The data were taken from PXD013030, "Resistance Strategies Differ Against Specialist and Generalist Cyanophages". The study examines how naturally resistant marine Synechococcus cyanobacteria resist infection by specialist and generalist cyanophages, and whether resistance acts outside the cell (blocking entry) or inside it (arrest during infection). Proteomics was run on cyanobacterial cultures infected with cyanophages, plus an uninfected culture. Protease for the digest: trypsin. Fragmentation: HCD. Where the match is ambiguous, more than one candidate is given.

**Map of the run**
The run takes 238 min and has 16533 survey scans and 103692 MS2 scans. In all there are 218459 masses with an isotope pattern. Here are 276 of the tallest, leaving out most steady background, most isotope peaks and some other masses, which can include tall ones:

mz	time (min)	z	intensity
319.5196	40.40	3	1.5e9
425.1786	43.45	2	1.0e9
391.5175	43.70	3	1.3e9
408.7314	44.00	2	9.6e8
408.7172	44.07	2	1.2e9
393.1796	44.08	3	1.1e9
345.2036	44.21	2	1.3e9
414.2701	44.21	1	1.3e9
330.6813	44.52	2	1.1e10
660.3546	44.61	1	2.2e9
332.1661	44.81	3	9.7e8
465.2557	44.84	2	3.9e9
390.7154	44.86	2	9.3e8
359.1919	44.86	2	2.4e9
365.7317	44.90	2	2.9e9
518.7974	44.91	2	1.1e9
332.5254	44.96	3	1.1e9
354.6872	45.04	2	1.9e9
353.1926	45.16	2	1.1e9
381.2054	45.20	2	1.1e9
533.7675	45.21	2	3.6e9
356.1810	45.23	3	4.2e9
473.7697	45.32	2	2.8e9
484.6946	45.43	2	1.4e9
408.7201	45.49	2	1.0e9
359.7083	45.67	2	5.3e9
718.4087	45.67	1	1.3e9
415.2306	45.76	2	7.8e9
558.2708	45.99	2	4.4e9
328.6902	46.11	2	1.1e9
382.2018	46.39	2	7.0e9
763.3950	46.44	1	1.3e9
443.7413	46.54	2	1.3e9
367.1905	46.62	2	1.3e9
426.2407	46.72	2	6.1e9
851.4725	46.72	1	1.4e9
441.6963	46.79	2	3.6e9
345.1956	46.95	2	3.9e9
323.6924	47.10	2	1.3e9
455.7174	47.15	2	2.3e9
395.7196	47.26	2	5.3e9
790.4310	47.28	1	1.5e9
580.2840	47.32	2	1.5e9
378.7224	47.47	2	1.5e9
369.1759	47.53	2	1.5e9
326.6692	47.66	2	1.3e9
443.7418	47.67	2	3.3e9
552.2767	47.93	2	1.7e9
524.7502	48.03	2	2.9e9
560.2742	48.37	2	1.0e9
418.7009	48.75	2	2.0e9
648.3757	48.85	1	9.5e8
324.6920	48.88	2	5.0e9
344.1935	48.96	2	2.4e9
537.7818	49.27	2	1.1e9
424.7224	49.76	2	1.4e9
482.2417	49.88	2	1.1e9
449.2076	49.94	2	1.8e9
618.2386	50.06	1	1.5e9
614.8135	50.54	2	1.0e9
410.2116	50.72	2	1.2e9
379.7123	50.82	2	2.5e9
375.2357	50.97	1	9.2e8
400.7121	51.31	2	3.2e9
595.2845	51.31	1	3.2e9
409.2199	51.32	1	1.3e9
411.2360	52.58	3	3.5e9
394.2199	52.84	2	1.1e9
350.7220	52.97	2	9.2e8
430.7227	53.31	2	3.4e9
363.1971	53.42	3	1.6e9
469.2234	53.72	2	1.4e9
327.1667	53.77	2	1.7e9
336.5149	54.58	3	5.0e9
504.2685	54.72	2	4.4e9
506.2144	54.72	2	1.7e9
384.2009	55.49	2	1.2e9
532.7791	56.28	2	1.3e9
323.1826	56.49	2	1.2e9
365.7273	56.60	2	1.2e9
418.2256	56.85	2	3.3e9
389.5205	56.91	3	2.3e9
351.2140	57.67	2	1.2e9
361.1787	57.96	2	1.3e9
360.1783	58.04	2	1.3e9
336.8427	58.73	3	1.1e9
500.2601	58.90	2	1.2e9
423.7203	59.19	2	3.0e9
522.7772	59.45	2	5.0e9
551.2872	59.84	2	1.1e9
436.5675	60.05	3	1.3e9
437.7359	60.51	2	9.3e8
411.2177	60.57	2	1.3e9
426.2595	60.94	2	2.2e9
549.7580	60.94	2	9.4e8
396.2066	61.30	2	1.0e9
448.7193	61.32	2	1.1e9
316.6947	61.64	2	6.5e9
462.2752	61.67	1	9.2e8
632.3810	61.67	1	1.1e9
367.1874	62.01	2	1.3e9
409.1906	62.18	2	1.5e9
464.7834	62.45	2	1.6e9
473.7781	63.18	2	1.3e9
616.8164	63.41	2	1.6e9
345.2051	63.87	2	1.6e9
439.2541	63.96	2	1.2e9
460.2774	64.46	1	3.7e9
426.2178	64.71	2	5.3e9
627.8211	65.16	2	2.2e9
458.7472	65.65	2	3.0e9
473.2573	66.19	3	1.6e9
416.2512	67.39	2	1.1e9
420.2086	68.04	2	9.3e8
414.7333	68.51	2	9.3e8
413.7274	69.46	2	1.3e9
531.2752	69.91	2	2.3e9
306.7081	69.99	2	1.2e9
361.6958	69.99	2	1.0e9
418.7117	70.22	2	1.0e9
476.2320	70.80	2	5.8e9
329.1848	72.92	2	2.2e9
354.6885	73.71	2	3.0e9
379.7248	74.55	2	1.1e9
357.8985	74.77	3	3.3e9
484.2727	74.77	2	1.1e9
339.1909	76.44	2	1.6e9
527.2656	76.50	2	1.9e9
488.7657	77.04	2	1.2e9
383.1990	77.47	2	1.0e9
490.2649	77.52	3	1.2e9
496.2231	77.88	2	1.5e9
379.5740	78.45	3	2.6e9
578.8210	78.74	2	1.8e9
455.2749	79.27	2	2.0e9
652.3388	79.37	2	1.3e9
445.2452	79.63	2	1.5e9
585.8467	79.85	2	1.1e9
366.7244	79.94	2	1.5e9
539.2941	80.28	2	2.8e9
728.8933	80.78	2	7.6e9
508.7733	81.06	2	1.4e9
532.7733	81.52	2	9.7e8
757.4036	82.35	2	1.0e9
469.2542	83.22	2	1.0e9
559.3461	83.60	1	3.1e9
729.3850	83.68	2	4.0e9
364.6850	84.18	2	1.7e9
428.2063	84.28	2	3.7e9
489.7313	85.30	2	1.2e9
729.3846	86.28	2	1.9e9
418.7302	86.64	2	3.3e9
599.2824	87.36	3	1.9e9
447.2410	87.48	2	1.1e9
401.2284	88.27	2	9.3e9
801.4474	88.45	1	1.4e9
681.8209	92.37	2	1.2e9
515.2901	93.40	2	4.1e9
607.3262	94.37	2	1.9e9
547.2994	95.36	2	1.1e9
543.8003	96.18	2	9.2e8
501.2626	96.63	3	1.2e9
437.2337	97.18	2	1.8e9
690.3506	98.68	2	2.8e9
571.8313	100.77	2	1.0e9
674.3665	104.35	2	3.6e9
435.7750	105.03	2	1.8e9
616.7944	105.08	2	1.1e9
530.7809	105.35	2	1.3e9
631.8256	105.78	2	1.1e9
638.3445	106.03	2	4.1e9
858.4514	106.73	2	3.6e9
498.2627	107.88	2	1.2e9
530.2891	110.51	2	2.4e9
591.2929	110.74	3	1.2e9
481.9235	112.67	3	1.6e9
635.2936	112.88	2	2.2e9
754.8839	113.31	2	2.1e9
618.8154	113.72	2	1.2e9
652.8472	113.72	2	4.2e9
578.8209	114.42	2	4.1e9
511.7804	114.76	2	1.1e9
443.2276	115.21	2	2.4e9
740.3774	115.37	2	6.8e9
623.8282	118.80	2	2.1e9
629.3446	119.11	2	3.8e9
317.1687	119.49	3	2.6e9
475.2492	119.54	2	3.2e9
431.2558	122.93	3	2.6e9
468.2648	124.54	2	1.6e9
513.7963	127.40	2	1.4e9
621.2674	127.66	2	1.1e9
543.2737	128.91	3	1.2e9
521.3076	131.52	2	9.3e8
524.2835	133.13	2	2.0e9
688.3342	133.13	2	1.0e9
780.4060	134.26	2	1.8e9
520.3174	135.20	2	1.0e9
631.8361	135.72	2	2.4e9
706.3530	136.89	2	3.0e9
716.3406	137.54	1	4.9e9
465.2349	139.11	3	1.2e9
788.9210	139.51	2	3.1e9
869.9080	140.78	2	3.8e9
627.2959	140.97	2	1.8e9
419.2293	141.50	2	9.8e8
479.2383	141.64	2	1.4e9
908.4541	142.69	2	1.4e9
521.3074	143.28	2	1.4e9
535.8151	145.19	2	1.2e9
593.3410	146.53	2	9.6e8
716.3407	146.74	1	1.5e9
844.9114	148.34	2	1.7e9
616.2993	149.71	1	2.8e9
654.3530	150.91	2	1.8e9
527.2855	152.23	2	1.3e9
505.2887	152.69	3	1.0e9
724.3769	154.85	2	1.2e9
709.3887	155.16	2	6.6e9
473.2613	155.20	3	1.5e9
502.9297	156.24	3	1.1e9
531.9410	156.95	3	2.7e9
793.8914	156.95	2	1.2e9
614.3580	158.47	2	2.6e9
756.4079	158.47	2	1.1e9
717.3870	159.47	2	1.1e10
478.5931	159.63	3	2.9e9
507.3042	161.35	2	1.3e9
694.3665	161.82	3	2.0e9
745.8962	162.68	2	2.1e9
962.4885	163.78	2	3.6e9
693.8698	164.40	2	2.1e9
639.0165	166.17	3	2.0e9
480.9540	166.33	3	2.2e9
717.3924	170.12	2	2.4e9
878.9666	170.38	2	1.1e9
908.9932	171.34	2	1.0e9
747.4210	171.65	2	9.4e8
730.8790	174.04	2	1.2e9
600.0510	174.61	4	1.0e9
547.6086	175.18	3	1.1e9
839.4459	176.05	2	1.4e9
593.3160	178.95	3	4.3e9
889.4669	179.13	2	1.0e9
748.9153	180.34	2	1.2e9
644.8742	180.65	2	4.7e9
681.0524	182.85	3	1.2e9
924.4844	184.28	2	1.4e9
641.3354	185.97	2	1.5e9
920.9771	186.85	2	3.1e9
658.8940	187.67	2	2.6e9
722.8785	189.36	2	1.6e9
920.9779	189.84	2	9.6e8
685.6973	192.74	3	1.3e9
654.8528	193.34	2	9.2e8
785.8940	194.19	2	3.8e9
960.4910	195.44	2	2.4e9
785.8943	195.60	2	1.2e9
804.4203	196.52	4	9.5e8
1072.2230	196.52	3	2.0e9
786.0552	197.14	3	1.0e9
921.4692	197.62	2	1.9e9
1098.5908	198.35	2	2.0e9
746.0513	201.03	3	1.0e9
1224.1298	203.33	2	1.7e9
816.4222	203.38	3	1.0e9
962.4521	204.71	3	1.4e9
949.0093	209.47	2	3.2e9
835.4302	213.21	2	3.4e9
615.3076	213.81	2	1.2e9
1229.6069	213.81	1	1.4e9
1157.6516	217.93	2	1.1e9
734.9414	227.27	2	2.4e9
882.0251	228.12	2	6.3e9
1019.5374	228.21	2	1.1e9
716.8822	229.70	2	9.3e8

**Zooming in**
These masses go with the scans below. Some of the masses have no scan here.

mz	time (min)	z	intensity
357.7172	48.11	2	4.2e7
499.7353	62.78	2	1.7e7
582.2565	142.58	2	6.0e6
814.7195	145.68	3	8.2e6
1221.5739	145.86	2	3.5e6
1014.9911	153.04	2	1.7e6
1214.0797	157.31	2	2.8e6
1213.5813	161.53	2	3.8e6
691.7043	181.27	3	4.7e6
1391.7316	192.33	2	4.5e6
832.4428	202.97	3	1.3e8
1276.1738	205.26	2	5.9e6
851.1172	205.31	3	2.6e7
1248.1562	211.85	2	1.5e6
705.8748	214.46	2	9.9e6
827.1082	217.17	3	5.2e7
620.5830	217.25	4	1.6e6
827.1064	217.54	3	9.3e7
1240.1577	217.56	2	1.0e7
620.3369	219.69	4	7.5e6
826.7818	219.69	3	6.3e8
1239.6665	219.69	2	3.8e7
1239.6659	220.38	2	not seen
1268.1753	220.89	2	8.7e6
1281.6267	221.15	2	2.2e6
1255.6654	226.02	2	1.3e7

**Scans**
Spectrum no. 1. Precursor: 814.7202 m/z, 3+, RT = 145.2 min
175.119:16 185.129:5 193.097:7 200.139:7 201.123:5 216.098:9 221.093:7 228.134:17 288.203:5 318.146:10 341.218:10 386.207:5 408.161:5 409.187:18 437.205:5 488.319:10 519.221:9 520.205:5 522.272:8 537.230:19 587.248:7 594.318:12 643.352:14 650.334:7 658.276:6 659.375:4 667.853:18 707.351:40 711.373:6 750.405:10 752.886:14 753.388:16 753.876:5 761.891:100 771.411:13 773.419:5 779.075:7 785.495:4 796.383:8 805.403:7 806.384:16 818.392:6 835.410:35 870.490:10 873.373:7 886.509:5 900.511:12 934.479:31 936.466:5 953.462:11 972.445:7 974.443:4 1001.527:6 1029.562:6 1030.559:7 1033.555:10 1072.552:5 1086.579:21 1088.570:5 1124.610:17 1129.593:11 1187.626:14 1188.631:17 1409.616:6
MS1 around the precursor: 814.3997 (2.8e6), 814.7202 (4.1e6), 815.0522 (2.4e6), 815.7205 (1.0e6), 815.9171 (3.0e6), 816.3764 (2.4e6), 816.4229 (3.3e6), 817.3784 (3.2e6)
Peak annotations: y1 +R (175.119); y3 +SM(+15.99) (409.187); y4 +I (522.272); y5 +Q (650.334); y6 +G (707.351); y7 +Q (835.410); y8 +V (934.479); y9 +V (1033.555); y17(2+) (953.462); b2 +GY (221.093); b5 +SQT (537.230); y6-CH4SO (643.352); y7-CH4SO (771.411); b5-H2O (519.221); b5-NH3 (520.205); a2 (193.097); internal ASQV (386.207); internal PC(+57.02)SLE (587.248)
Leading candidate: GYSQTPC(+57.02)SLEASQVVQGQISM(+15.99)R (prob. 90%)

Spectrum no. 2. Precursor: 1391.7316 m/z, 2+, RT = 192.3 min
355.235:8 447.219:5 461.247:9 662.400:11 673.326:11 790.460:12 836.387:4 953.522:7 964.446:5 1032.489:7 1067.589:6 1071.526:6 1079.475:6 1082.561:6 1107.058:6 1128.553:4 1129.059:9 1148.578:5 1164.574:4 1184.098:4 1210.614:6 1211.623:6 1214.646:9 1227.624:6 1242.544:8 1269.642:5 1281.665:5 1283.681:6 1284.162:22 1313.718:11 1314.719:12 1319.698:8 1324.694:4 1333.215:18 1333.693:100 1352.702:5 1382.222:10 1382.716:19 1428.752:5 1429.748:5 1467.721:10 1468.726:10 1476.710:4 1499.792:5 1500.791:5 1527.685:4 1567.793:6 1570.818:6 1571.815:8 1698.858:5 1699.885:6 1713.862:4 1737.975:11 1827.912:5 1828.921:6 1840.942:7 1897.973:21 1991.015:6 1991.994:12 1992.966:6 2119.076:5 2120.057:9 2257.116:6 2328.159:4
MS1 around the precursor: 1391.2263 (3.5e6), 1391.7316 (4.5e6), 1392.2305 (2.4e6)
Peak annotations: y10 (1067.589); y11 +F (1214.646); y12 +V (1313.718); y13 +D (1428.752); y14 +A (1499.792); y15 +A (1570.818); y16 +Q(+0.98) (1699.885); y17 +E (1828.921); y18 +Y (1991.994); y19 +Q (2120.057); y20 +H (2257.116); y20(2+) (1129.059); y21 +A (2328.159); y21(2+) (1164.574); b3 +LLQ (355.235); b6 +VAH (662.400); b7 +Q (790.460); b8 +Y (953.522); b9 +E (1082.561); b10 +Q(+0.98) (1211.623); b13 +AAD (1468.726); b14 +V (1567.793); b20(2+) (1148.578); b21(2+) +A (1184.098); b22(2+) +S (1227.624); b23(2+) +L (1284.162); b24(2+) +V (1333.693); y23-NH3(2+) (1269.642); b24-H2O(2+) (1324.694); precursor-H2O(2+) (1382.222); precursor-NH3(2+) (1382.716); y12 iso1 (1314.719); y13 iso1 (1429.748); y14 iso1 (1500.791); y15 iso1 (1571.815)
Leading candidate: LLQVAHQYEQ(+0.98)AADVFAQRPEASLVP at M+1 (prob. 55%); LLQVAHQYEQAADVFAQ(+0.98)RPEASLVP at M+1 (prob. 20%); LLQVAHQYEQAADVFAQRPEASLVP at M+2 (prob. 10%)

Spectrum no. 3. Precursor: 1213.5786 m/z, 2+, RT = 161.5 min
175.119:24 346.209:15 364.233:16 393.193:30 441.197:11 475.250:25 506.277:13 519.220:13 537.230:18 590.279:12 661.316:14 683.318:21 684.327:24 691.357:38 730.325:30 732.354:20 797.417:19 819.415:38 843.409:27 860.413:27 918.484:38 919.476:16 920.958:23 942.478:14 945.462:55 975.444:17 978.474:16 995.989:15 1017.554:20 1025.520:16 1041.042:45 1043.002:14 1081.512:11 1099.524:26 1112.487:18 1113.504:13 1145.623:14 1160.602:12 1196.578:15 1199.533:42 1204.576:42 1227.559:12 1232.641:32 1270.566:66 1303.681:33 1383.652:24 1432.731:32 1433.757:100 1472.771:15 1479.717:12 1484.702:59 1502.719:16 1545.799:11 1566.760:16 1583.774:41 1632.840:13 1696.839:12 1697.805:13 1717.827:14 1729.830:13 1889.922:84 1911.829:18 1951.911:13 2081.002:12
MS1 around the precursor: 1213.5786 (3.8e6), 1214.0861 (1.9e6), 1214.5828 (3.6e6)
Compared with scan 1, this peptide measures about 16.00 Da lighter. Recurring here: scan 1's b5 and y1. Shifted by that mass: scan 1's y3 to 393.193, y4 to 506.277, y6 to 691.357, y7 to 819.415, y8 to 918.484.
Peak annotations: y1 +R (175.119); y3 +SM (393.193); y4 +I (506.277); y6 +GQ (691.357); y7 +Q (819.415); y8 +V (918.484); y9 +V (1017.554); y11 +SQ (1232.641); y12 +A (1303.681); y13 +E (1432.731); y14 +L (1545.799); y15 +S (1632.840); y17 +PC(+57.02) (1889.922); y17(2+) (945.462); y18(2+) +T (995.989); b5 (537.230); b5-H2O (519.220); precursor-H2O(2+) (1204.576)
Leading candidate: GYSQTPC(+57.02)SLEASQVVQGQISMR (prob. 99%)

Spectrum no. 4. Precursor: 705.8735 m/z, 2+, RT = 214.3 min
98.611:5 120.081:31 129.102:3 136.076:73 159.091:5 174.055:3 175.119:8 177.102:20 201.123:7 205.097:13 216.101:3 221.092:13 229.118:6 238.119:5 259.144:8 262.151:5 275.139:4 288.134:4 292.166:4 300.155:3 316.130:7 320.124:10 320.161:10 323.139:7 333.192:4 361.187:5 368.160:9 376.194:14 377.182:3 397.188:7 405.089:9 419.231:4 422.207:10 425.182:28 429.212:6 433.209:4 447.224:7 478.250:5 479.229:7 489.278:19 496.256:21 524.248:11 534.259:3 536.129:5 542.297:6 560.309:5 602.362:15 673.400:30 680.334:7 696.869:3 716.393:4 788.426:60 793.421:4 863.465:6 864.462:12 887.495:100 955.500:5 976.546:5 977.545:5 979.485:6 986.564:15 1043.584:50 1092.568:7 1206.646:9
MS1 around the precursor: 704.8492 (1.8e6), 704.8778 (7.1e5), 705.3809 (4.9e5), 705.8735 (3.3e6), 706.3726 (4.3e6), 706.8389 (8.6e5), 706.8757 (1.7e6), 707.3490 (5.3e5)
Peak annotations: y1 +R (175.119); y2 +S (262.151); y3 +N (376.194); y4 +I (489.278); y5 +L (602.362); y6 +A (673.400); y7 +D (788.426); y8 +V (887.495); y9 +V (986.564); y10 +G (1043.584); y11 +Y (1206.646); b2 +GF (205.097); b3 +Y (368.160); b4 +G (425.182); b5 +V (524.248); a2 (177.102); a4 (397.188); a5 (496.256); precursor-H2O(2+) (696.869); internal YG (221.092); internal DAL (300.155); internal YGV (320.161); internal YGVV (419.231); F immonium (120.081); Y immonium (136.076)
Leading candidate: GFYGVVDALINSR (prob. 99%)

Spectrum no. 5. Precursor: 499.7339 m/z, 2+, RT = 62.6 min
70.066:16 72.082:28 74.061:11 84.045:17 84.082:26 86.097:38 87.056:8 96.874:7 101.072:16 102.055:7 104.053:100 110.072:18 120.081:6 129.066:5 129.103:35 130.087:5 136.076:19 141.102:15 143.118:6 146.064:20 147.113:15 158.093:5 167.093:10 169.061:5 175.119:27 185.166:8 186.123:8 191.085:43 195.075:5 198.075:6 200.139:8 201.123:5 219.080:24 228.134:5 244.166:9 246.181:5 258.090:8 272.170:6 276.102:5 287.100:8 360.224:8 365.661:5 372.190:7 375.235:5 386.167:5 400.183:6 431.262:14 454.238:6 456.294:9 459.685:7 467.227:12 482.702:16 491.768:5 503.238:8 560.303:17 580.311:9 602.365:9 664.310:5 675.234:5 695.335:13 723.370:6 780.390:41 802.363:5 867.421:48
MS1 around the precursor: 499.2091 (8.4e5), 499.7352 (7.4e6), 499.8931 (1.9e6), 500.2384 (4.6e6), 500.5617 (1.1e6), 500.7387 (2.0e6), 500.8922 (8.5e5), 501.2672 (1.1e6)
Peak annotations: y1 +K (147.113); y2 +V (246.181); y3 +N (360.224); y4 +A (431.262); y5 +E (560.303); y6 +Y (723.370); y7 +G (780.390); y8 +S (867.421); b2 +MS (219.080); b3 +G (276.102); y1-H2O (129.103); y1-NH3 (130.087); b3-H2O (258.090); a2 (191.085); V immonium (72.082); E-H2O immonium (84.045); K-NH3 immonium (84.082); N immonium (87.056); E immonium (102.055); M immonium (104.053); Y immonium (136.076)
Leading candidate: MSGYEANVK (prob. 99%)

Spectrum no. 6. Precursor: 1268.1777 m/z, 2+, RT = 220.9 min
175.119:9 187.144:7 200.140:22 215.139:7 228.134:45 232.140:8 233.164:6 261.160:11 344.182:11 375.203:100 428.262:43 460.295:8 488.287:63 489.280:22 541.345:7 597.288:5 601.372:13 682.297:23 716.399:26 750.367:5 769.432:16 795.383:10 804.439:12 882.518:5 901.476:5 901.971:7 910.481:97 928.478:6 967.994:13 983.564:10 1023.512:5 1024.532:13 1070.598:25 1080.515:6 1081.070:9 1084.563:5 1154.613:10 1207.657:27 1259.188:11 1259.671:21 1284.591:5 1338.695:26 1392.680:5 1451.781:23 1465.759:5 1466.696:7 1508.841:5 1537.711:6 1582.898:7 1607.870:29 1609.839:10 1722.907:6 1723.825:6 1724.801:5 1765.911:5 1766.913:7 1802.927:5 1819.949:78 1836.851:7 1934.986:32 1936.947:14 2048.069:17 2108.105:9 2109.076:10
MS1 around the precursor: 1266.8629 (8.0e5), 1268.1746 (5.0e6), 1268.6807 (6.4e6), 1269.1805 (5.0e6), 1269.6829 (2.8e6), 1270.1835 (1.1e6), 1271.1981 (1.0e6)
Peak annotations: y1 +R (175.119); y2 +G (232.140); y4 +PV (428.262); y5 +L (541.345); y7 +NN (769.432); y8 +I (882.518); y9 +T (983.564); y10 +S (1070.598); y11 +H (1207.657); y12 +M (1338.695); y13 +I (1451.781); y15 +GV (1607.870); y15(2+) (804.439); y16 +D (1722.907); y17 +P (1819.949); y17(2+) (910.481); y18 +D (1934.986); y18(2+) (967.994); y19 +I (2048.069); y19(2+) (1024.532); y20(2+) +I (1081.070); y21(2+) +F (1154.613); b2 +(+57.02)-GL (228.134); b3 +F (375.203); b4 +I (488.287); b5 +I (601.372); b6 +D (716.399); b8 +PD (928.478); b10 +GV (1084.563); b13 +IMH (1465.759); b16 +STI (1766.913); b19 +NNL (2108.105); y17-NH3 (1802.927); y17-H2O(2+) (901.476); y17-NH3(2+) (901.971); a2 (200.140); a4 (460.295); precursor-NH3(2+) (1259.671); internal TI-CO (187.144); internal TI (215.139); internal LF-CO (233.164); internal LF (261.160)
Leading candidate: (+57.02)-GLFIIDPDGVIMHSTINNLPVGR (prob. 75%)

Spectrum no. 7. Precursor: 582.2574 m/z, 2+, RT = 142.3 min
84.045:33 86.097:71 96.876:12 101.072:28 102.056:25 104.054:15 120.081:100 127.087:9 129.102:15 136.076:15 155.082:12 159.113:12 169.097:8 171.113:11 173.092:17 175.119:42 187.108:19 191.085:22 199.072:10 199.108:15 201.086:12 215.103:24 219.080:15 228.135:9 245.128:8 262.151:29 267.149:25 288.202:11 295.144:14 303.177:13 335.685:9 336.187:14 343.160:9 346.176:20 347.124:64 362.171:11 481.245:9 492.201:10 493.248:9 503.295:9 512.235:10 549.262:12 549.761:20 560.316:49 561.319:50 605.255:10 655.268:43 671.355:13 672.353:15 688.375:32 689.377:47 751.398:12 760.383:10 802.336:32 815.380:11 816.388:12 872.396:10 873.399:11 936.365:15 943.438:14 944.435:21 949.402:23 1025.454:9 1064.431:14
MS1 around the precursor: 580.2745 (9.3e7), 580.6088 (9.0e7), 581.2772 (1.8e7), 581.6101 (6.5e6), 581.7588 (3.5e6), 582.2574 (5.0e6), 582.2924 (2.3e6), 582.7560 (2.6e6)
Peak annotations: y1 +R (175.119); y2 +S (262.151); y4 +DD (492.201); y5 +Y (655.268); y6 +F (802.336); y7 +F (949.402); y8 +D (1064.431); b2 +VD (215.103); b3 +F (362.171); a2 (187.108); F immonium (120.081); Y immonium (136.076)
Leading candidate: VDFFYDDSR (prob. 99%)

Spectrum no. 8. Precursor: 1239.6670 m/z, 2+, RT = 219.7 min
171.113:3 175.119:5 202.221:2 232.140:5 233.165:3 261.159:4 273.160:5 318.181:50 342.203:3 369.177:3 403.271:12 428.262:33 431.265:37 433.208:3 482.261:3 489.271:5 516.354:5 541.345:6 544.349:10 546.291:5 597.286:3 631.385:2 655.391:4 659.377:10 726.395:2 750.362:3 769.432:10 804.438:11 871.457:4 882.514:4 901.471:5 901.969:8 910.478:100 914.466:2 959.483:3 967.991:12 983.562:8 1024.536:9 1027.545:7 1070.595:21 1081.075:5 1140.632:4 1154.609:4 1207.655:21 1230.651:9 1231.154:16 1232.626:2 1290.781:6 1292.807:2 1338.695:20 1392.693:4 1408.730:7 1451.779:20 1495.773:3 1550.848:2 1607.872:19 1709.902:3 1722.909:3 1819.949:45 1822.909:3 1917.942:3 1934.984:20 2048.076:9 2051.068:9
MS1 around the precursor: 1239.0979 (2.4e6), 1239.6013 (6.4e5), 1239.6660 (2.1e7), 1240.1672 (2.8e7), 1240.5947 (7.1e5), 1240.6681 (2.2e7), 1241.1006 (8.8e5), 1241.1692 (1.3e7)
Peak annotations: y1 +R (175.119); y2 +G (232.140); y4 +PV (428.262); y5 +L (541.345); y6 +N (655.391); y7 +N (769.432); y8 +I (882.514); y9 +T (983.562); y10 +S (1070.595); y11 +H (1207.655); y12 +M (1338.695); y13 +I (1451.779); y13(2+) (726.395); y14 +V (1550.848); y15 +G (1607.872); y15(2+) (804.438); y16 +D (1722.909); y17 +P (1819.949); y17(2+) (910.478); y18 +D (1934.984); y18(2+) (967.991); y19 +I (2048.076); y19(2+) (1024.536); y20(2+) +I (1081.075); y21(2+) +F (1154.609); b2 +GL (171.113); b3 +F (318.181); b4 +I (431.265); b5 +I (544.349); b6 +D (659.377); b8 +PD (871.457); b10 +GV (1027.545); b11 +I (1140.632); b13 +MH (1408.730); b14 +S (1495.773); b16 +TI (1709.902); b19 +NNL (2051.068); y17-H2O(2+) (901.471); y17-NH3(2+) (901.969); y18-NH3 (1917.942); y18-NH3(2+) (959.483); a4 (403.271); a5 (516.354); a6 (631.385); precursor-H2O(2+) (1230.651); precursor-NH3(2+) (1231.154); internal LF-CO (233.165); internal LF (261.159); internal IID (342.203); internal PDGV (369.177); internal PDGVI (482.261); internal FIID (489.271)
Leading candidate: GLFIIDPDGVIMHSTINNLPVGR (prob. 99%)

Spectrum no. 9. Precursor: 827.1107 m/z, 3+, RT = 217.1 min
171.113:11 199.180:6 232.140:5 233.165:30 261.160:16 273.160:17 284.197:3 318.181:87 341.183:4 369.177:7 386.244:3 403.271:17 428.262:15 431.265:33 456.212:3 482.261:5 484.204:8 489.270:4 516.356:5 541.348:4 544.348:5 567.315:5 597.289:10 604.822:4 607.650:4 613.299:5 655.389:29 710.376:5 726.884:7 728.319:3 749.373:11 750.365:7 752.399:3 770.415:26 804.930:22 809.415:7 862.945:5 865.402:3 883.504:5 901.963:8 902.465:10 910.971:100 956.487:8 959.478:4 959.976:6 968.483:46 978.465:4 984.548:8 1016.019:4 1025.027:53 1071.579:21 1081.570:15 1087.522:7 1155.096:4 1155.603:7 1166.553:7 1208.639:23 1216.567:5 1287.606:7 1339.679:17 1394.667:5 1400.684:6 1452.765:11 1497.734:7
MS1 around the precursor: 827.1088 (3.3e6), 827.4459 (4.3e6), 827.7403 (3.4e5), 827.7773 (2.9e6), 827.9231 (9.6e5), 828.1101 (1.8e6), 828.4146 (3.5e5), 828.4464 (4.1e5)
Relative to scan 8, the neutral mass is about 0.99 Da heavier. Shared peaks include that scan's b2, b3, b4, b5, y2, y4, y5 and y6. Shifted by that mass: scan 8's y7 to 770.415, y8 to 883.504, y9 to 984.548, y10 to 1071.579, y11 to 1208.639.
Peak annotations: y2 +GR (232.140); y4 +PV (428.262); y5 +L (541.348); y6 +N (655.389); y7 +N(+0.98) (770.415); y8 +I (883.504); y9 +T (984.548); y10 +S (1071.579); y11 +H (1208.639); y11(2+) (604.822); y12 +M (1339.679); y13 +I (1452.765); y13(2+) (726.884); y15(2+) +GV (804.930); y17(2+) +PD (910.971); y18(2+) +D (968.483); y19(2+) +I (1025.027); y20(2+) +I (1081.570); y21(2+) +F (1155.096); b2 +GL (171.113); b3 +F (318.181); b4 +I (431.265); b5 +I (544.348); y17-H2O(2+) (901.963); y17-NH3(2+) (902.465); y18-H2O(2+) (959.478); y18-NH3(2+) (959.976); y19-H2O(2+) (1016.019); a4 (403.271); a5 (516.356); internal LF-CO (233.165); internal LF (261.160); internal PDGV (369.177); internal PDGVI (482.261); internal FIID (489.270); internal PDGVIM (613.299); y21(2+) iso1 (1155.603)
Leading candidate: GLFIIDPDGVIMHSTIN(+0.98)NLPVGR (prob. 98%)

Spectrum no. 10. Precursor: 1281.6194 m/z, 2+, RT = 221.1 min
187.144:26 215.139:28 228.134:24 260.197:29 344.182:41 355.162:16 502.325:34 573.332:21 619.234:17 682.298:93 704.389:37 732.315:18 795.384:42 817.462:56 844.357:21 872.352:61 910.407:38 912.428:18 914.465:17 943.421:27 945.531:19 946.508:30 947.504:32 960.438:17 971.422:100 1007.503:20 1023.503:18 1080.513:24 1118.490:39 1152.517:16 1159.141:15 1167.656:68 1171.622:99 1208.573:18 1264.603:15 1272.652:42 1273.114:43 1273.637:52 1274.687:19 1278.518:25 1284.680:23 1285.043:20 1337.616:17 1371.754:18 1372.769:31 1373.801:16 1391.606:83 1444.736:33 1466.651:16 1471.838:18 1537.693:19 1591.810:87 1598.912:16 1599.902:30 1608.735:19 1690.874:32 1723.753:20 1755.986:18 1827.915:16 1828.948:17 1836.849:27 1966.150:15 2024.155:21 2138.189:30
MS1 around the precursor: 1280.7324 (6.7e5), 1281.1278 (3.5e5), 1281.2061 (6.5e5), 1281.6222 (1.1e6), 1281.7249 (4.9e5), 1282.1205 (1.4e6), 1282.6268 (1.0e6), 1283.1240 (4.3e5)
Peak annotations: y2 +LK (260.197); y4 +EI (502.325); y6 +SD (704.389); y7 +I (817.462); y8 +Q (945.531); y10 +PE (1171.622); y12 +C(+57.02)L (1444.736); y13 +F (1591.810); y14 +V (1690.874); y15 +H (1827.915); y15(2+) (914.465); y17(2+) +DA (1007.503); b8 (872.352); b9 +V (971.422); b10 +F (1118.490); b11 +C(+57.02) (1278.518); b12 +L (1391.606); b21(2+) (1208.573); a8 (844.357); precursor-NH3(2+) (1273.114); internal PEQ (355.162)
Leading candidate: GFTQDDAHVFC(+57.02)LPEQISDEILK (prob. 99%)

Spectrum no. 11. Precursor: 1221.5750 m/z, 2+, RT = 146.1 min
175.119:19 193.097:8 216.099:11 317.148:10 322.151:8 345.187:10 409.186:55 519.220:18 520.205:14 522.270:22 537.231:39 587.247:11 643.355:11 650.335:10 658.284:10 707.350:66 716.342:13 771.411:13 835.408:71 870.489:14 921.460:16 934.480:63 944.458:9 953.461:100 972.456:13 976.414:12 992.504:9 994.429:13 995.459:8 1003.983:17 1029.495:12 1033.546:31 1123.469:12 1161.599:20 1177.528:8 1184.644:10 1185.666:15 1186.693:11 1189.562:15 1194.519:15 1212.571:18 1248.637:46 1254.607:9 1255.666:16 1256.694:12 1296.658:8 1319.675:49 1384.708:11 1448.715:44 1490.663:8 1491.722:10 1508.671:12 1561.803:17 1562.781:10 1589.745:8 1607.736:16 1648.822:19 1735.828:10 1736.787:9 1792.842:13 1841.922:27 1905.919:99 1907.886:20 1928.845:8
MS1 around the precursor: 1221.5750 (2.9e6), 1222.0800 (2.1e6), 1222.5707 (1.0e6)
The same neutral mass as scan 1, at another charge. Shared peaks include scan 1's y3, y4, y5, y6, y7, y8, y9 and y17(2+).
Peak annotations: y1 +R (175.119); y2 +M(+15.99) (322.151); y3 +S (409.186); y4 +I (522.270); y5 +Q (650.335); y6 +G (707.350); y7 +Q (835.408); y8 +V (934.480); y9 +V (1033.546); y10 +Q (1161.599); y11 +S (1248.637); y12 +A (1319.675); y13 +E (1448.715); y14 +L (1561.803); y15 +S (1648.822); y17 +PC(+57.02) (1905.919); y17(2+) (953.461); y18(2+) +T (1003.983); b5 (537.231); b9 (994.429); b10 +E (1123.469); b11 +A (1194.519); b14 +SQV (1508.671); b15 +V (1607.736); y3-CH4SO (345.187); y6-CH4SO (643.355); y7-CH4SO (771.411); y11-CH4SO (1184.644); y13-NH3(2+) (716.342); y17-CH4SO (1841.922); y17-CH4SO(2+) (921.460); y17-H2O(2+) (944.458); b5-H2O (519.220); b5-NH3 (520.205); b9-H2O (976.414); b14-H2O (1490.663); a2 (193.097); precursor-H2O(2+) (1212.571); internal SQ (216.099); internal SQT (317.148); internal PC(+57.02)SLE (587.247); internal PC(+57.02)SLEA (658.284)
Leading candidate: GYSQTPC(+57.02)SLEASQVVQGQISM(+15.99)R (prob. 99%)

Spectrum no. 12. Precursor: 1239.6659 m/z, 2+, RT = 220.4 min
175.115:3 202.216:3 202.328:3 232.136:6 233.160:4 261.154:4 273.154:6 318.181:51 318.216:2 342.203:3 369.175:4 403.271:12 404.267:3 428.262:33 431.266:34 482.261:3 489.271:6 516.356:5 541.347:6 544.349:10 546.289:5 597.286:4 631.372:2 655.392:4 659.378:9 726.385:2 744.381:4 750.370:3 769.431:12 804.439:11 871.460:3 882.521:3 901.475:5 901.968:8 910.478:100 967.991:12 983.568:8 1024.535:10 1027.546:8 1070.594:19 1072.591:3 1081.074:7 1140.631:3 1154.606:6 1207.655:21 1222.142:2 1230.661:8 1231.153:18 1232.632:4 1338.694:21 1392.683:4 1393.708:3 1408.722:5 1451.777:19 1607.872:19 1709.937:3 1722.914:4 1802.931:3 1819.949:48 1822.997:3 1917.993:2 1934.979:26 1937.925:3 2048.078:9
The same precursor as scan 8. Recurring here: that scan's y17, y17(2+), y18, y18(2+), y19, y19(2+), y20(2+) and y21(2+).
Peak annotations: y4 (428.262); y5 +L (541.347); y6 +N (655.392); y7 +N (769.431); y8 +I (882.521); y9 +T (983.568); y10 +S (1070.594); y11 +H (1207.655); y12 +M (1338.694); y13 +I (1451.777); y15 +GV (1607.872); y15(2+) (804.439); y17 +PD (1819.949); y17(2+) (910.478); y18 +D (1934.979); y18(2+) (967.991); y19 +I (2048.078); y19(2+) (1024.535); y20(2+) +I (1081.074); y21(2+) +F (1154.606); b3 +GLF (318.181); b4 +I (431.266); b5 +I (544.349); b6 +D (659.378); b8 +PD (871.460); b10 +GV (1027.546); b11 +I (1140.631); b13 +MH (1408.722); y17-NH3 (1802.931); y17-H2O(2+) (901.475); y17-NH3(2+) (901.968); a4 (403.271); a5 (516.356); precursor-H2O(2+) (1230.661); precursor-NH3(2+) (1231.153); internal IID (342.203); internal PDGV (369.175); internal PDGVI (482.261); internal FIID (489.271)
Leading candidate: GLFIIDPDGVIMHSTINNLPVGR (prob. 99%)

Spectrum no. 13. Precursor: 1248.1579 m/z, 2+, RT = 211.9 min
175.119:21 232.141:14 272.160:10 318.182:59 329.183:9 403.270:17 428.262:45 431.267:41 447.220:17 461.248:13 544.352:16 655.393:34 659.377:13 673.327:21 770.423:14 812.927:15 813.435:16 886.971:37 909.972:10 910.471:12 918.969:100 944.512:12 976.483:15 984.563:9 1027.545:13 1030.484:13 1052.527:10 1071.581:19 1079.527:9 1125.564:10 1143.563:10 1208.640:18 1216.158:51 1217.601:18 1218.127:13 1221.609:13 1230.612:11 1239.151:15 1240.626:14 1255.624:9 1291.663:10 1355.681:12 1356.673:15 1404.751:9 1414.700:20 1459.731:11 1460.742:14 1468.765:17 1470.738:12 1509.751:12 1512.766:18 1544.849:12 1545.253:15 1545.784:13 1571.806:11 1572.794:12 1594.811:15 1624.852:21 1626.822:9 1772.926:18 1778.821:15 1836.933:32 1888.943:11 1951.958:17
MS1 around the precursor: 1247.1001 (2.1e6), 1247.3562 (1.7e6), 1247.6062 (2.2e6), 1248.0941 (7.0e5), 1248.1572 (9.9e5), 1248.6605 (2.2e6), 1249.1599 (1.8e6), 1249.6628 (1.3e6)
Relative to scan 9, the neutral mass is about 15.99 Da heavier. The peaks in common include scan 9's b4, b5, y2, y4, y6, y7, y10 and y11. Shifted by that mass, divided by the ion's charge: scan 9's y12 to 1355.681, y13 to 1468.765, y15(2+) to 812.927, y17(2+) to 918.969, y18(2+) to 976.483.
Peak annotations: y1 +R (175.119); y2 +G (232.141); y4 +PV (428.262); y6 +NL (655.393); y7 +N(+0.98) (770.423); y10 +STI (1071.581); y11 +H (1208.640); y12 +M(+15.99) (1355.681); y13 +I (1468.765); y15 +GV (1624.852); y15(2+) (812.927); y17 +PD (1836.933); y17(2+) (918.969); y18 +D (1951.958); y18(2+) (976.483); b3 +GLF (318.182); b4 +I (431.267); b5 +I (544.352); b6 +D (659.377); b10 (1027.545); y17-CH4SO (1772.926); y17-CH4SO(2+) (886.971); y17-H2O(2+) (909.972); b9-H2O (910.471); a4 (403.270); precursor-CH4SO(2+) (1216.158); precursor-H2O(2+) (1239.151); y15(2+) iso1 (813.435); y12 iso1 (1356.673)
Leading candidate: GLFIIDPDGVIM(+15.99)HSTIN(+0.98)NLPVGR (prob. 95%)

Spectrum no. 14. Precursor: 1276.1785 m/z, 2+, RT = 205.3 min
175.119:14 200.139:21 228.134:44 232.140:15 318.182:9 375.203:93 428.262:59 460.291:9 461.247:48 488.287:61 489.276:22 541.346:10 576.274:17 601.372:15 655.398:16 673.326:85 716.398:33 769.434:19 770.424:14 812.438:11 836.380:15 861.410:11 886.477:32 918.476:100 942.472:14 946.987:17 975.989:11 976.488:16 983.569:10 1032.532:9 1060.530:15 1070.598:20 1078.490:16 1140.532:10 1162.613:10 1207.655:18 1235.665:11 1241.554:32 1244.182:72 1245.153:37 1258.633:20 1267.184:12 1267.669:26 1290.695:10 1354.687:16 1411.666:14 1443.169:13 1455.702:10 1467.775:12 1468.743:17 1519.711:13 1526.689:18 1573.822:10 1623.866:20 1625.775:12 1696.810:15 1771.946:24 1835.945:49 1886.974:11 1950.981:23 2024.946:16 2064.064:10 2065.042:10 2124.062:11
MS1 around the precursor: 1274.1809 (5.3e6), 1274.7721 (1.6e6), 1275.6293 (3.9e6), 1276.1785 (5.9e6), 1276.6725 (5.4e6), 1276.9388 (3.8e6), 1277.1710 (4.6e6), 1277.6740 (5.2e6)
Relative to scan 13, this peptide measures about 56.04 Da heavier. Recurring here: scan 13's y1, y2 and y4.
Peak annotations: y1 +R (175.119); y2 +G (232.140); y4 +PV (428.262); y5 +L (541.346); y7 +NN (769.434); y9 +TI (983.569); y10 +S (1070.598); y11 +H (1207.655); y12 +M(+15.99) (1354.687); y13 +I (1467.775); y15 +GV (1623.866); y15(2+) (812.438); y17 +PD (1835.945); y17(2+) (918.476); y18 +D (1950.981); y18(2+) (975.989); y19 +I (2064.064); y19(2+) (1032.532); y21(2+) +FI (1162.613); b2 +(+57.02)-GL (228.134); b3 +F (375.203); b4 +I (488.287); b5 +I (601.372); b6 +D (716.398); y12-CH4SO (1290.695); y17-CH4SO (1771.946); y17-CH4SO(2+) (886.477); y18-CH4SO (1886.974); a2 (200.139); a4 (460.291); precursor-NH3(2+) (1267.669); y18(2+) iso1 (976.488)
Leading candidate: (+57.02)-GLFIIDPDGVIM(+15.99)HSTINNLPVGR (prob. 75%)

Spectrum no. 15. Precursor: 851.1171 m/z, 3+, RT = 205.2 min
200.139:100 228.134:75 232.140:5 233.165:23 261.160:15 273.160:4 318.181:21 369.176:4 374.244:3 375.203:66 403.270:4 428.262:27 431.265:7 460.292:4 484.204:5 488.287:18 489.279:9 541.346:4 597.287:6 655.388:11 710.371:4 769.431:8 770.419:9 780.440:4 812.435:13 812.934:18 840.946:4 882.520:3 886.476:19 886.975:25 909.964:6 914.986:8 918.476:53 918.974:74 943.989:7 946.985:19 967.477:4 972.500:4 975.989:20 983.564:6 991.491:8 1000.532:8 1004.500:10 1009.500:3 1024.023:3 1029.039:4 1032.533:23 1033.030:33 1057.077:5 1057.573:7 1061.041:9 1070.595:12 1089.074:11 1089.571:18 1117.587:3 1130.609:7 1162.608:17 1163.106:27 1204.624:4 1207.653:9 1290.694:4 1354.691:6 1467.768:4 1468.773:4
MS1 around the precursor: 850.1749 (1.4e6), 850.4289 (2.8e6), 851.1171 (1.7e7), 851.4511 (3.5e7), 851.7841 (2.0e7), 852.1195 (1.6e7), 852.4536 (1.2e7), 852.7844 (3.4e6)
Relative to scan 13, this peptide measures about 56.03 Da heavier. Recurring here: scan 13's y2, y4 and y6.
Peak annotations: y2 +GR (232.140); y4 +PV (428.262); y5 +L (541.346); y6 +N (655.388); y7 +N (769.431); y8 +I (882.520); y9 +T (983.564); y10 +S (1070.595); y11 +H (1207.653); y12 +M(+15.99) (1354.691); y13 +I (1467.768); y15(2+) +GV (812.435); y17(2+) +PD (918.476); y18(2+) +D (975.989); y19(2+) +I (1032.533); y20(2+) +I (1089.074); y21(2+) +F (1162.608); b2 +(+57.02)-GL (228.134); b3 +F (375.203); b4 +I (488.287); y12-CH4SO (1290.694); y15-CH4SO(2+) (780.440); y17-CH4SO(2+) (886.476); y17-NH3(2+) (909.964); y18-CH4SO(2+) (943.989); y19-CH4SO(2+) (1000.532); y19-NH3(2+) (1024.023); y20-CH4SO(2+) (1057.077); y21-CH4SO(2+) (1130.609); a2 (200.139); a4 (460.292); internal LF-CO (233.165); internal LF (261.160); internal PDGV (369.176); internal LFI (374.244); y15(2+) iso1 (812.934); y17-CH4SO(2+) iso1 (886.975); y17(2+) iso1 (918.974); y19(2+) iso1 (1033.030); y20-CH4SO(2+) iso1 (1057.573); y20(2+) iso1 (1089.571); y21(2+) iso1 (1163.106); y13 iso1 (1468.773)
Leading candidate: (+57.02)-GLFIIDPDGVIM(+15.99)HSTINNLPVGR (prob. 70%)

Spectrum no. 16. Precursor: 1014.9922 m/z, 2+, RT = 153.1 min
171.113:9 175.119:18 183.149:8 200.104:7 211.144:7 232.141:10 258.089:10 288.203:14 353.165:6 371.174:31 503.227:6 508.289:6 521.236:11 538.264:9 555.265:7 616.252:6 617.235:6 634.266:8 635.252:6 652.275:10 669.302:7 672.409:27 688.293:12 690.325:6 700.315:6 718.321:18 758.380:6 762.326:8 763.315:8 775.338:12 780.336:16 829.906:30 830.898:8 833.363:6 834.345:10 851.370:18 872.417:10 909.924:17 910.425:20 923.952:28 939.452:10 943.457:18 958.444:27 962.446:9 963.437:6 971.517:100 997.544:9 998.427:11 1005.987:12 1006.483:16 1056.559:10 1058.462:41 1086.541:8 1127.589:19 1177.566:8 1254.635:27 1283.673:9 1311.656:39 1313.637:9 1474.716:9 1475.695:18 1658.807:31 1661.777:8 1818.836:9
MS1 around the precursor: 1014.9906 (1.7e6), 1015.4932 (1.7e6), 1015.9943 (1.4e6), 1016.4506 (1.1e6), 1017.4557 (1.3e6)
Peak annotations: y1 +R (175.119); y2 +L (288.203); y6 (672.409); y9 +PSD (971.517); y10 +D (1086.541); y12 +PA (1254.635); y13 +G (1311.656); y14 +Y (1474.716); y16 +PS (1658.807); y16(2+) (829.906); y17 +C(+57.02) (1818.836); y17(2+) (909.924); y18(2+) +P (958.444); b2 +LP (211.144); b3 +C(+57.02) (371.174); b5 +PS (555.265); b6 +Y (718.321); b7 +G (775.338); b10 +PAD (1058.462); b3-H2O (353.165); b6-H2O (700.315); a2 (183.149); a6 (690.325); precursor-H2O(2+) (1005.987); precursor-NH3(2+) (1006.483); internal PC(+57.02) (258.089); y17(2+) iso1 (910.425)
Leading candidate: LPC(+57.02)PSYGPADPSDGVVELR (prob. 99%)

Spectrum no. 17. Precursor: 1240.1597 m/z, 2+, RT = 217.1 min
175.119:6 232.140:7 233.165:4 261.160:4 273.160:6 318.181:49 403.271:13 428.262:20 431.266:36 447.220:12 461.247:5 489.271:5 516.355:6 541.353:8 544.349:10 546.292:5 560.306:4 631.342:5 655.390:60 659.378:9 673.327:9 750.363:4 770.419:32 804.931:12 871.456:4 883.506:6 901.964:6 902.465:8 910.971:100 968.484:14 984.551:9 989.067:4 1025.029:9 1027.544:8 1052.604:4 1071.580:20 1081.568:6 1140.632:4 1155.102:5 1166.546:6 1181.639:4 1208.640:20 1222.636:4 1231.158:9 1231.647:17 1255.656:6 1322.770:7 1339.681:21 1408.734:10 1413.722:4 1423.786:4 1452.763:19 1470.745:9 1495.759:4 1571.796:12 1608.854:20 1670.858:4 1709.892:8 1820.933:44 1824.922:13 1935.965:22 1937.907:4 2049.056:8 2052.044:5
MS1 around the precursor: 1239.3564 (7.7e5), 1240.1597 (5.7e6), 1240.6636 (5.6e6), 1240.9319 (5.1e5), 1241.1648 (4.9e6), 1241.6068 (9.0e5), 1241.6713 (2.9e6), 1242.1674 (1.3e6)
The same neutral mass as scan 9, in a different charge state and at about the same time. The peaks in common include that scan's y12, y13, y15(2+), y17(2+), y18(2+), y19(2+), y20(2+) and y21(2+).
Peak annotations: y1 +R (175.119); y2 +G (232.140); y4 +PV (428.262); y6 +NL (655.390); y7 +N(+0.98) (770.419); y8 +I (883.506); y9 +T (984.551); y10 +S (1071.580); y11 +H (1208.640); y12 +M (1339.681); y13 +I (1452.763); y15 +GV (1608.854); y15(2+) (804.931); y17 +PD (1820.933); y17(2+) (910.971); y18 +D (1935.965); y18(2+) (968.484); y19 +I (2049.056); y19(2+) (1025.029); y20(2+) +I (1081.568); y21(2+) +F (1155.102); b3 +GLF (318.181); b4 +I (431.266); b5 +I (544.349); b6 +D (659.378); b8 +PD (871.456); b10 +GV (1027.544); b11 +I (1140.632); b13 +MH (1408.734); b14 +S (1495.759); b16 +TI (1709.892); b17 +N(+0.98) (1824.922); b19 +NL (2052.044); y17-H2O(2+) (901.964); y17-NH3(2+) (902.465); a4 (403.271); a5 (516.355); precursor-H2O(2+) (1231.158); precursor-NH3(2+) (1231.647); internal LF-CO (233.165); internal LF (261.160); internal FIID (489.271)
Leading candidate: GLFIIDPDGVIMHSTIN(+0.98)NLPVGR (prob. 99%)

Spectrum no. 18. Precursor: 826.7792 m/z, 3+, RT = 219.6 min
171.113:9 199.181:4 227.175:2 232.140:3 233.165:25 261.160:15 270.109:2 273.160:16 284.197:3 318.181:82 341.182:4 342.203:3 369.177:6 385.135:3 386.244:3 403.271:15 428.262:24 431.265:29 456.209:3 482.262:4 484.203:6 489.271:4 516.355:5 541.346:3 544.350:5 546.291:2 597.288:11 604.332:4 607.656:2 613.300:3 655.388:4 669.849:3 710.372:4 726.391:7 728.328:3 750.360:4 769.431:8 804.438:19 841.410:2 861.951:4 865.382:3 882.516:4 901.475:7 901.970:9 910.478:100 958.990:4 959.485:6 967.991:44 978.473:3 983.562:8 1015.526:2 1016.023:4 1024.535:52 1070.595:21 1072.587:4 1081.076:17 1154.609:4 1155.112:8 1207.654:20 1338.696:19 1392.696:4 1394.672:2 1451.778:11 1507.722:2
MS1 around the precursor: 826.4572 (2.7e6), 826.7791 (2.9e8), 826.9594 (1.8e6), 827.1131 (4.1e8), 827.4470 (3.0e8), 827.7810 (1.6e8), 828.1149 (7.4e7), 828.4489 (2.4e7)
The same neutral mass as scan 12, at another charge. The peaks in common include that scan's y12, y13, y15(2+), y17(2+), y18(2+), y19(2+), y20(2+) and y21(2+).
Peak annotations: y2 +GR (232.140); y4 +PV (428.262); y5 +L (541.346); y6 +N (655.388); y7 +N (769.431); y8 +I (882.516); y9 +T (983.562); y10 +S (1070.595); y11 +H (1207.654); y11(2+) (604.332); y12 +M (1338.696); y12(2+) (669.849); y13 +I (1451.778); y13(2+) (726.391); y15(2+) +GV (804.438); y16(2+) +D (861.951); y17(2+) +P (910.478); y18(2+) +D (967.991); y19(2+) +I (1024.535); y20(2+) +I (1081.076); y21(2+) +F (1154.609); b2 +GL (171.113); b3 +F (318.181); b4 +I (431.265); b5 +I (544.350); y17-H2O(2+) (901.475); y17-NH3(2+) (901.970); y18-H2O(2+) (958.990); y18-NH3(2+) (959.485); y19-H2O(2+) (1015.526); y19-NH3(2+) (1016.023); a4 (403.271); a5 (516.355); internal II-CO (199.181); internal II (227.175); internal LF-CO (233.165); internal LF (261.160); internal PDG (270.109); internal IID (342.203); internal PDGV (369.177); internal DPDG (385.135); internal PDGVI (482.262); internal FIID (489.271); internal PDGVIM (613.300); y21(2+) iso1 (1155.112)
Leading candidate: GLFIIDPDGVIMHSTINNLPVGR (prob. 99%)

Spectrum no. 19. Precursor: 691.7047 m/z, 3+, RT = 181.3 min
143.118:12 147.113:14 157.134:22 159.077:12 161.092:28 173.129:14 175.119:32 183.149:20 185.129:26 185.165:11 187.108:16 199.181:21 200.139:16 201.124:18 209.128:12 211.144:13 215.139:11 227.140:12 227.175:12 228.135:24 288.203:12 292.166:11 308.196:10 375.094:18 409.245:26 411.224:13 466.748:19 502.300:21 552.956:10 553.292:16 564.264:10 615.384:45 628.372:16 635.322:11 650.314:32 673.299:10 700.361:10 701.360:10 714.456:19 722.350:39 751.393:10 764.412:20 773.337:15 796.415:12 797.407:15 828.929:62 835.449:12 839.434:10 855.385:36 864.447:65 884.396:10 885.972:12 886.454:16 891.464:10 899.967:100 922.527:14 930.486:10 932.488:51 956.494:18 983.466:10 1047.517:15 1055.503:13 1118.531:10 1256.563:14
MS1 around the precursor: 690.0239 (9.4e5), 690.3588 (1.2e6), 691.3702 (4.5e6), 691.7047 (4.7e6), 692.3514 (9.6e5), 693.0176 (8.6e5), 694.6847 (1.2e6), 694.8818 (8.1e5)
Peak annotations: y2 +AA (161.092); b2 +YK (292.166); b6 (650.314); b10 (1118.531); b14(2+) (764.412); b15(2+) +E (828.929); b16(2+) +A (864.447); b17(2+) +A (899.967); internal APIE (411.224)
Leading candidate: YKSGVDPEELKAPIEAALAA at M+1 (prob. 90%)

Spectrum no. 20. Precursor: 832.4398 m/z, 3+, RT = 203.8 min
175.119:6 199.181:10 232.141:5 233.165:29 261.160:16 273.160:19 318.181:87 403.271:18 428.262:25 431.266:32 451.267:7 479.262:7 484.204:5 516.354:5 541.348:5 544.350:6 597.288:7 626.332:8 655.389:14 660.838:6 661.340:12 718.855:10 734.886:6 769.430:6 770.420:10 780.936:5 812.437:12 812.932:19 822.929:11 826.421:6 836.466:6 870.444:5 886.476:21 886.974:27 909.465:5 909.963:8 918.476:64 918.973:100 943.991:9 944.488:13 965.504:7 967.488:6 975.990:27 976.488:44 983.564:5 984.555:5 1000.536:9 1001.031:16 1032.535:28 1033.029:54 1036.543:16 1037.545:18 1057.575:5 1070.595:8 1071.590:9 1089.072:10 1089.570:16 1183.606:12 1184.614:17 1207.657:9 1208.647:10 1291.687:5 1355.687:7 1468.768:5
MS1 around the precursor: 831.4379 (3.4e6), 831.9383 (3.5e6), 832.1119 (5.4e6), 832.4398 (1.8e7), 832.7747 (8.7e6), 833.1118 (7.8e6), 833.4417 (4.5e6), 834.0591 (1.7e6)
The same neutral mass as scan 13, in a different charge state, but 8 min earlier. Recurring here: scan 13's y7, y10, y11, y12, y13, y15(2+), y17(2+) and y18(2+).
Peak annotations: y1 +R (175.119); y2 +G (232.141); y4 +PV (428.262); y5 +L (541.348); y6 +N (655.389); y7 +N(+0.98) (770.420); y9 +TI (984.555); y10 +S (1071.590); y11 +H (1208.647); y12 +M(+15.99) (1355.687); y13 +I (1468.768); y13(2+) (734.886); y15(2+) +GV (812.932); y16(2+) +D (870.444); y17(2+) +P (918.973); y18(2+) +D (976.488); y19(2+) +I (1033.029); y20(2+) +I (1089.570); b3 +GLF (318.181); b4 +I (431.266); b5 +I (544.350); y12-CH4SO (1291.687); y15-CH4SO(2+) (780.936); y17-CH4SO(2+) (886.974); y17-H2O(2+) (909.963); y18-CH4SO(2+) (944.488); y18-H2O(2+) (967.488); y19-CH4SO(2+) (1001.031); y20-CH4SO(2+) (1057.575); a4 (403.271); a5 (516.354); internal LF-CO (233.165); internal LF (261.160)
Leading candidate: GLFIIDPDGVIM(+15.99)HSTIN(+0.98)NLPVGR (prob. 95%)

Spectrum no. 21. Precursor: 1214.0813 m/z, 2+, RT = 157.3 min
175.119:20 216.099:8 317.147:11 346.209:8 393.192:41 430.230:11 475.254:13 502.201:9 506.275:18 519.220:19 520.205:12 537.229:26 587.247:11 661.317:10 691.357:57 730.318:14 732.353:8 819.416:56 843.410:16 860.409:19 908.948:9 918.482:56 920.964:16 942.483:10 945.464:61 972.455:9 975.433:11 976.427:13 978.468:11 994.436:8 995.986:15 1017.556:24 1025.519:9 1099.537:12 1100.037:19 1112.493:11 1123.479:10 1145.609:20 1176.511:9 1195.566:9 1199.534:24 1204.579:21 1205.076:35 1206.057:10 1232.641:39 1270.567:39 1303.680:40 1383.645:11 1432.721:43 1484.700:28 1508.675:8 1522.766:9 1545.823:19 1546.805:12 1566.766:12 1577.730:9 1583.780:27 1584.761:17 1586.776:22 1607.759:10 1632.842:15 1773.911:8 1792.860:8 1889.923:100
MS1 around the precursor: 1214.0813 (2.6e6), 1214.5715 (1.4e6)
Peak annotations: y1 +R (175.119); y3 +SM (393.192); y4 +I (506.275); y6 +GQ (691.357); y7 +Q (819.416); y8 +V (918.482); y9 +V (1017.556); y10 +Q (1145.609); y11 +S (1232.641); y12 +A (1303.680); y13 +E (1432.721); y14 +L (1545.823); y15 +S (1632.842); y16 +C(+57.02) (1792.860); y17 +P (1889.923); y17(2+) (945.464); y18(2+) +T (995.986); b5 (537.229); b9 (994.436); b10 +E (1123.479); b14 (1508.675); b5-H2O (519.220); b5-NH3 (520.205); b9-H2O (976.427); b11-H2O (1176.511); precursor-H2O(2+) (1204.579); precursor-NH3(2+) (1205.076); internal SQ (216.099); internal SQT (317.147); internal PC(+57.02)SLE (587.247)
Leading candidate: GYSQTPC(+57.02)SLEASQVVQGQISMR at M+1 (prob. 99%)

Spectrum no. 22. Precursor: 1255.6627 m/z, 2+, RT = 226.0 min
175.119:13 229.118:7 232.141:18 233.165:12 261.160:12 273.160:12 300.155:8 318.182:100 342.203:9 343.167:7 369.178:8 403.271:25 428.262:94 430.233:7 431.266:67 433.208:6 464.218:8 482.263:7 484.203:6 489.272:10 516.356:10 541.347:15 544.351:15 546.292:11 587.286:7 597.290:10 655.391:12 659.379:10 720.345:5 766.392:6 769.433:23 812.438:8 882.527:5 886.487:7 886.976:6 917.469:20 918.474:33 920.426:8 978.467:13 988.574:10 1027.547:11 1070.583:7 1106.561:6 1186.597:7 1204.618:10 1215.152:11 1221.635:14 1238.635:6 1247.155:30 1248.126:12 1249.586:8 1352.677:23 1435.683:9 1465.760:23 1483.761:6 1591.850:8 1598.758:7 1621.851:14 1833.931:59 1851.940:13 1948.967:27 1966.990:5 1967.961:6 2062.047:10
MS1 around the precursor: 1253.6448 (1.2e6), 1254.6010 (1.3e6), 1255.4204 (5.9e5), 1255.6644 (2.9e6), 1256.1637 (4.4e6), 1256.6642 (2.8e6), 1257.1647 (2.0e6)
Relative to scan 8, this peptide measures about 31.99 Da heavier. The peaks in common include that scan's b6, b10, y1, y2, y4, y5, y6 and y7. Moved by the same mass: that scan's y13 to 1483.761, y17 to 1851.940.
Peak annotations: y1 +R (175.119); y2 +G (232.141); y4 +PV (428.262); y5 +L (541.347); y6 +N (655.391); y7 +N (769.433); y13 (1483.761); y17 (1851.940); b3 +GLF (318.182); b4 +I (431.266); b5 +I (544.351); b6 +D (659.379); b10 (1027.547); y12-H2O (1352.677); y13-H2O (1465.760); y15-H2O (1621.851); y17-H2O (1833.931); y17-H2O(2+) (917.469); y18-H2O (1948.967); y19-H2O (2062.047); a4 (403.271); a5 (516.356); precursor-NH3(2+) (1247.155); internal ID (229.118); internal LF-CO (233.165); internal LF (261.160); internal IID (342.203); internal PDGV (369.178); internal PDGVI (482.263); internal FIID (489.272)
Leading candidate: GLFIIDPDGVIM(+31.99)HSTINNLPVGR (prob. 85%)

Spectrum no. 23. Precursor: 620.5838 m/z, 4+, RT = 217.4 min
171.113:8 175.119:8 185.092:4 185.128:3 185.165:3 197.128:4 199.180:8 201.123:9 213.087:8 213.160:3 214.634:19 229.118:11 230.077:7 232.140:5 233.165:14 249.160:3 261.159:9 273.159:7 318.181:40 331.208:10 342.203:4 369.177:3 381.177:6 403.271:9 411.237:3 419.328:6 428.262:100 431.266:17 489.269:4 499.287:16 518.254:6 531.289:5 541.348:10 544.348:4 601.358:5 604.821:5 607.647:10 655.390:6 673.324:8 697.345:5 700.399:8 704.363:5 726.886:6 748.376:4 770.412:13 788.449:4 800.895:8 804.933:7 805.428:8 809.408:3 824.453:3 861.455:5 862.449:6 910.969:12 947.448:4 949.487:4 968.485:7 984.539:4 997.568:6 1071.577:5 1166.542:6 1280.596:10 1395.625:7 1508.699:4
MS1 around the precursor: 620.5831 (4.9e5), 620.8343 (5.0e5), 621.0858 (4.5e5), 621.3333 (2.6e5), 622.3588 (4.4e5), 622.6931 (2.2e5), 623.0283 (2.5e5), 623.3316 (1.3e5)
Same neutral mass as scan 17, at another charge and at about the same time. Recurring here: that scan's y4, y6, y7, y9, y10, y15(2+), y17(2+) and y18(2+).
Peak annotations: y1 +R (175.119); y2 +G (232.140); y3 +V (331.208); y4 +P (428.262); y4(2+) (214.634); y5 +L (541.348); y6 +N (655.390); y7 +N(+0.98) (770.412); y9 +TI (984.539); y10 +S (1071.577); y11(2+) +H (604.821); y13(2+) +IM (726.886); y15(2+) +GV (804.933); y16(2+) +D (862.449); y17(2+) +P (910.969); y17(3+) (607.647); y18(2+) +D (968.485); b2 +GL (171.113); b3 +F (318.181); b4 +I (431.266); b5 +I (544.348); b14(2+) (748.376); y4-NH3 (411.237); a4 (403.271); internal DP-CO (185.092); internal VI-CO (185.165); internal PV (197.128); internal ID-CO (201.123); internal DP (213.087); internal VI (213.160); internal ID (229.118); internal N(+0.98)N (230.077); internal LF-CO (233.165); internal LF (261.159); internal IID (342.203); internal PDGV (369.177); internal FIID (489.269); y15(2+) iso1 (805.428)
Leading candidate: GLFIIDPDGVIMHSTIN(+0.98)NLPVGR (prob. 95%)

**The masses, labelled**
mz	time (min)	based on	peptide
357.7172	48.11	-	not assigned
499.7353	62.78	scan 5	MSGYEANVK
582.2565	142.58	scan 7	VDFFYDDSR
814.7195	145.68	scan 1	GYSQTPC(+57.02)SLEASQVVQGQISM(+15.99)R
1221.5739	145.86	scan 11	GYSQTPC(+57.02)SLEASQVVQGQISM(+15.99)R
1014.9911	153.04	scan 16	LPC(+57.02)PSYGPADPSDGVVELR
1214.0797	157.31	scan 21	GYSQTPC(+57.02)SLEASQVVQGQISMR at M+1
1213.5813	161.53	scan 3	GYSQTPC(+57.02)SLEASQVVQGQISMR
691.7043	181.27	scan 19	YKSGVDPEELKAPIEAALAA at M+1
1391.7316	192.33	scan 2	LLQVAHQYEQ(+0.98)AADVFAQRPEASLVP at M+1 (uncertain)
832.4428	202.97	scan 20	GLFIIDPDGVIM(+15.99)HSTIN(+0.98)NLPVGR
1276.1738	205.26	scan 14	(+57.02)-GLFIIDPDGVIM(+15.99)HSTINNLPVGR (uncertain)
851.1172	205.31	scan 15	(+57.02)-GLFIIDPDGVIM(+15.99)HSTINNLPVGR (uncertain)
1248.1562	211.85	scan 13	GLFIIDPDGVIM(+15.99)HSTIN(+0.98)NLPVGR
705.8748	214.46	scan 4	GFYGVVDALINSR
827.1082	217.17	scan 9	GLFIIDPDGVIMHSTIN(+0.98)NLPVGR
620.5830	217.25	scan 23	GLFIIDPDGVIMHSTIN(+0.98)NLPVGR
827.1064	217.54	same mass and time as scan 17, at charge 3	GLFIIDPDGVIMHSTIN(+0.98)NLPVGR
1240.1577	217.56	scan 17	GLFIIDPDGVIMHSTIN(+0.98)NLPVGR
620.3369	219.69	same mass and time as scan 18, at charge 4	GLFIIDPDGVIMHSTINNLPVGR
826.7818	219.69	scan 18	GLFIIDPDGVIMHSTINNLPVGR
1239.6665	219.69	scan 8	GLFIIDPDGVIMHSTINNLPVGR
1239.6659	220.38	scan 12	GLFIIDPDGVIMHSTINNLPVGR
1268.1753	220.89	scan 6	(+57.02)-GLFIIDPDGVIMHSTINNLPVGR (uncertain)
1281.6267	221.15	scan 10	GFTQDDAHVFC(+57.02)LPEQISDEILK
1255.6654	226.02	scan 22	GLFIIDPDGVIM(+31.99)HSTINNLPVGR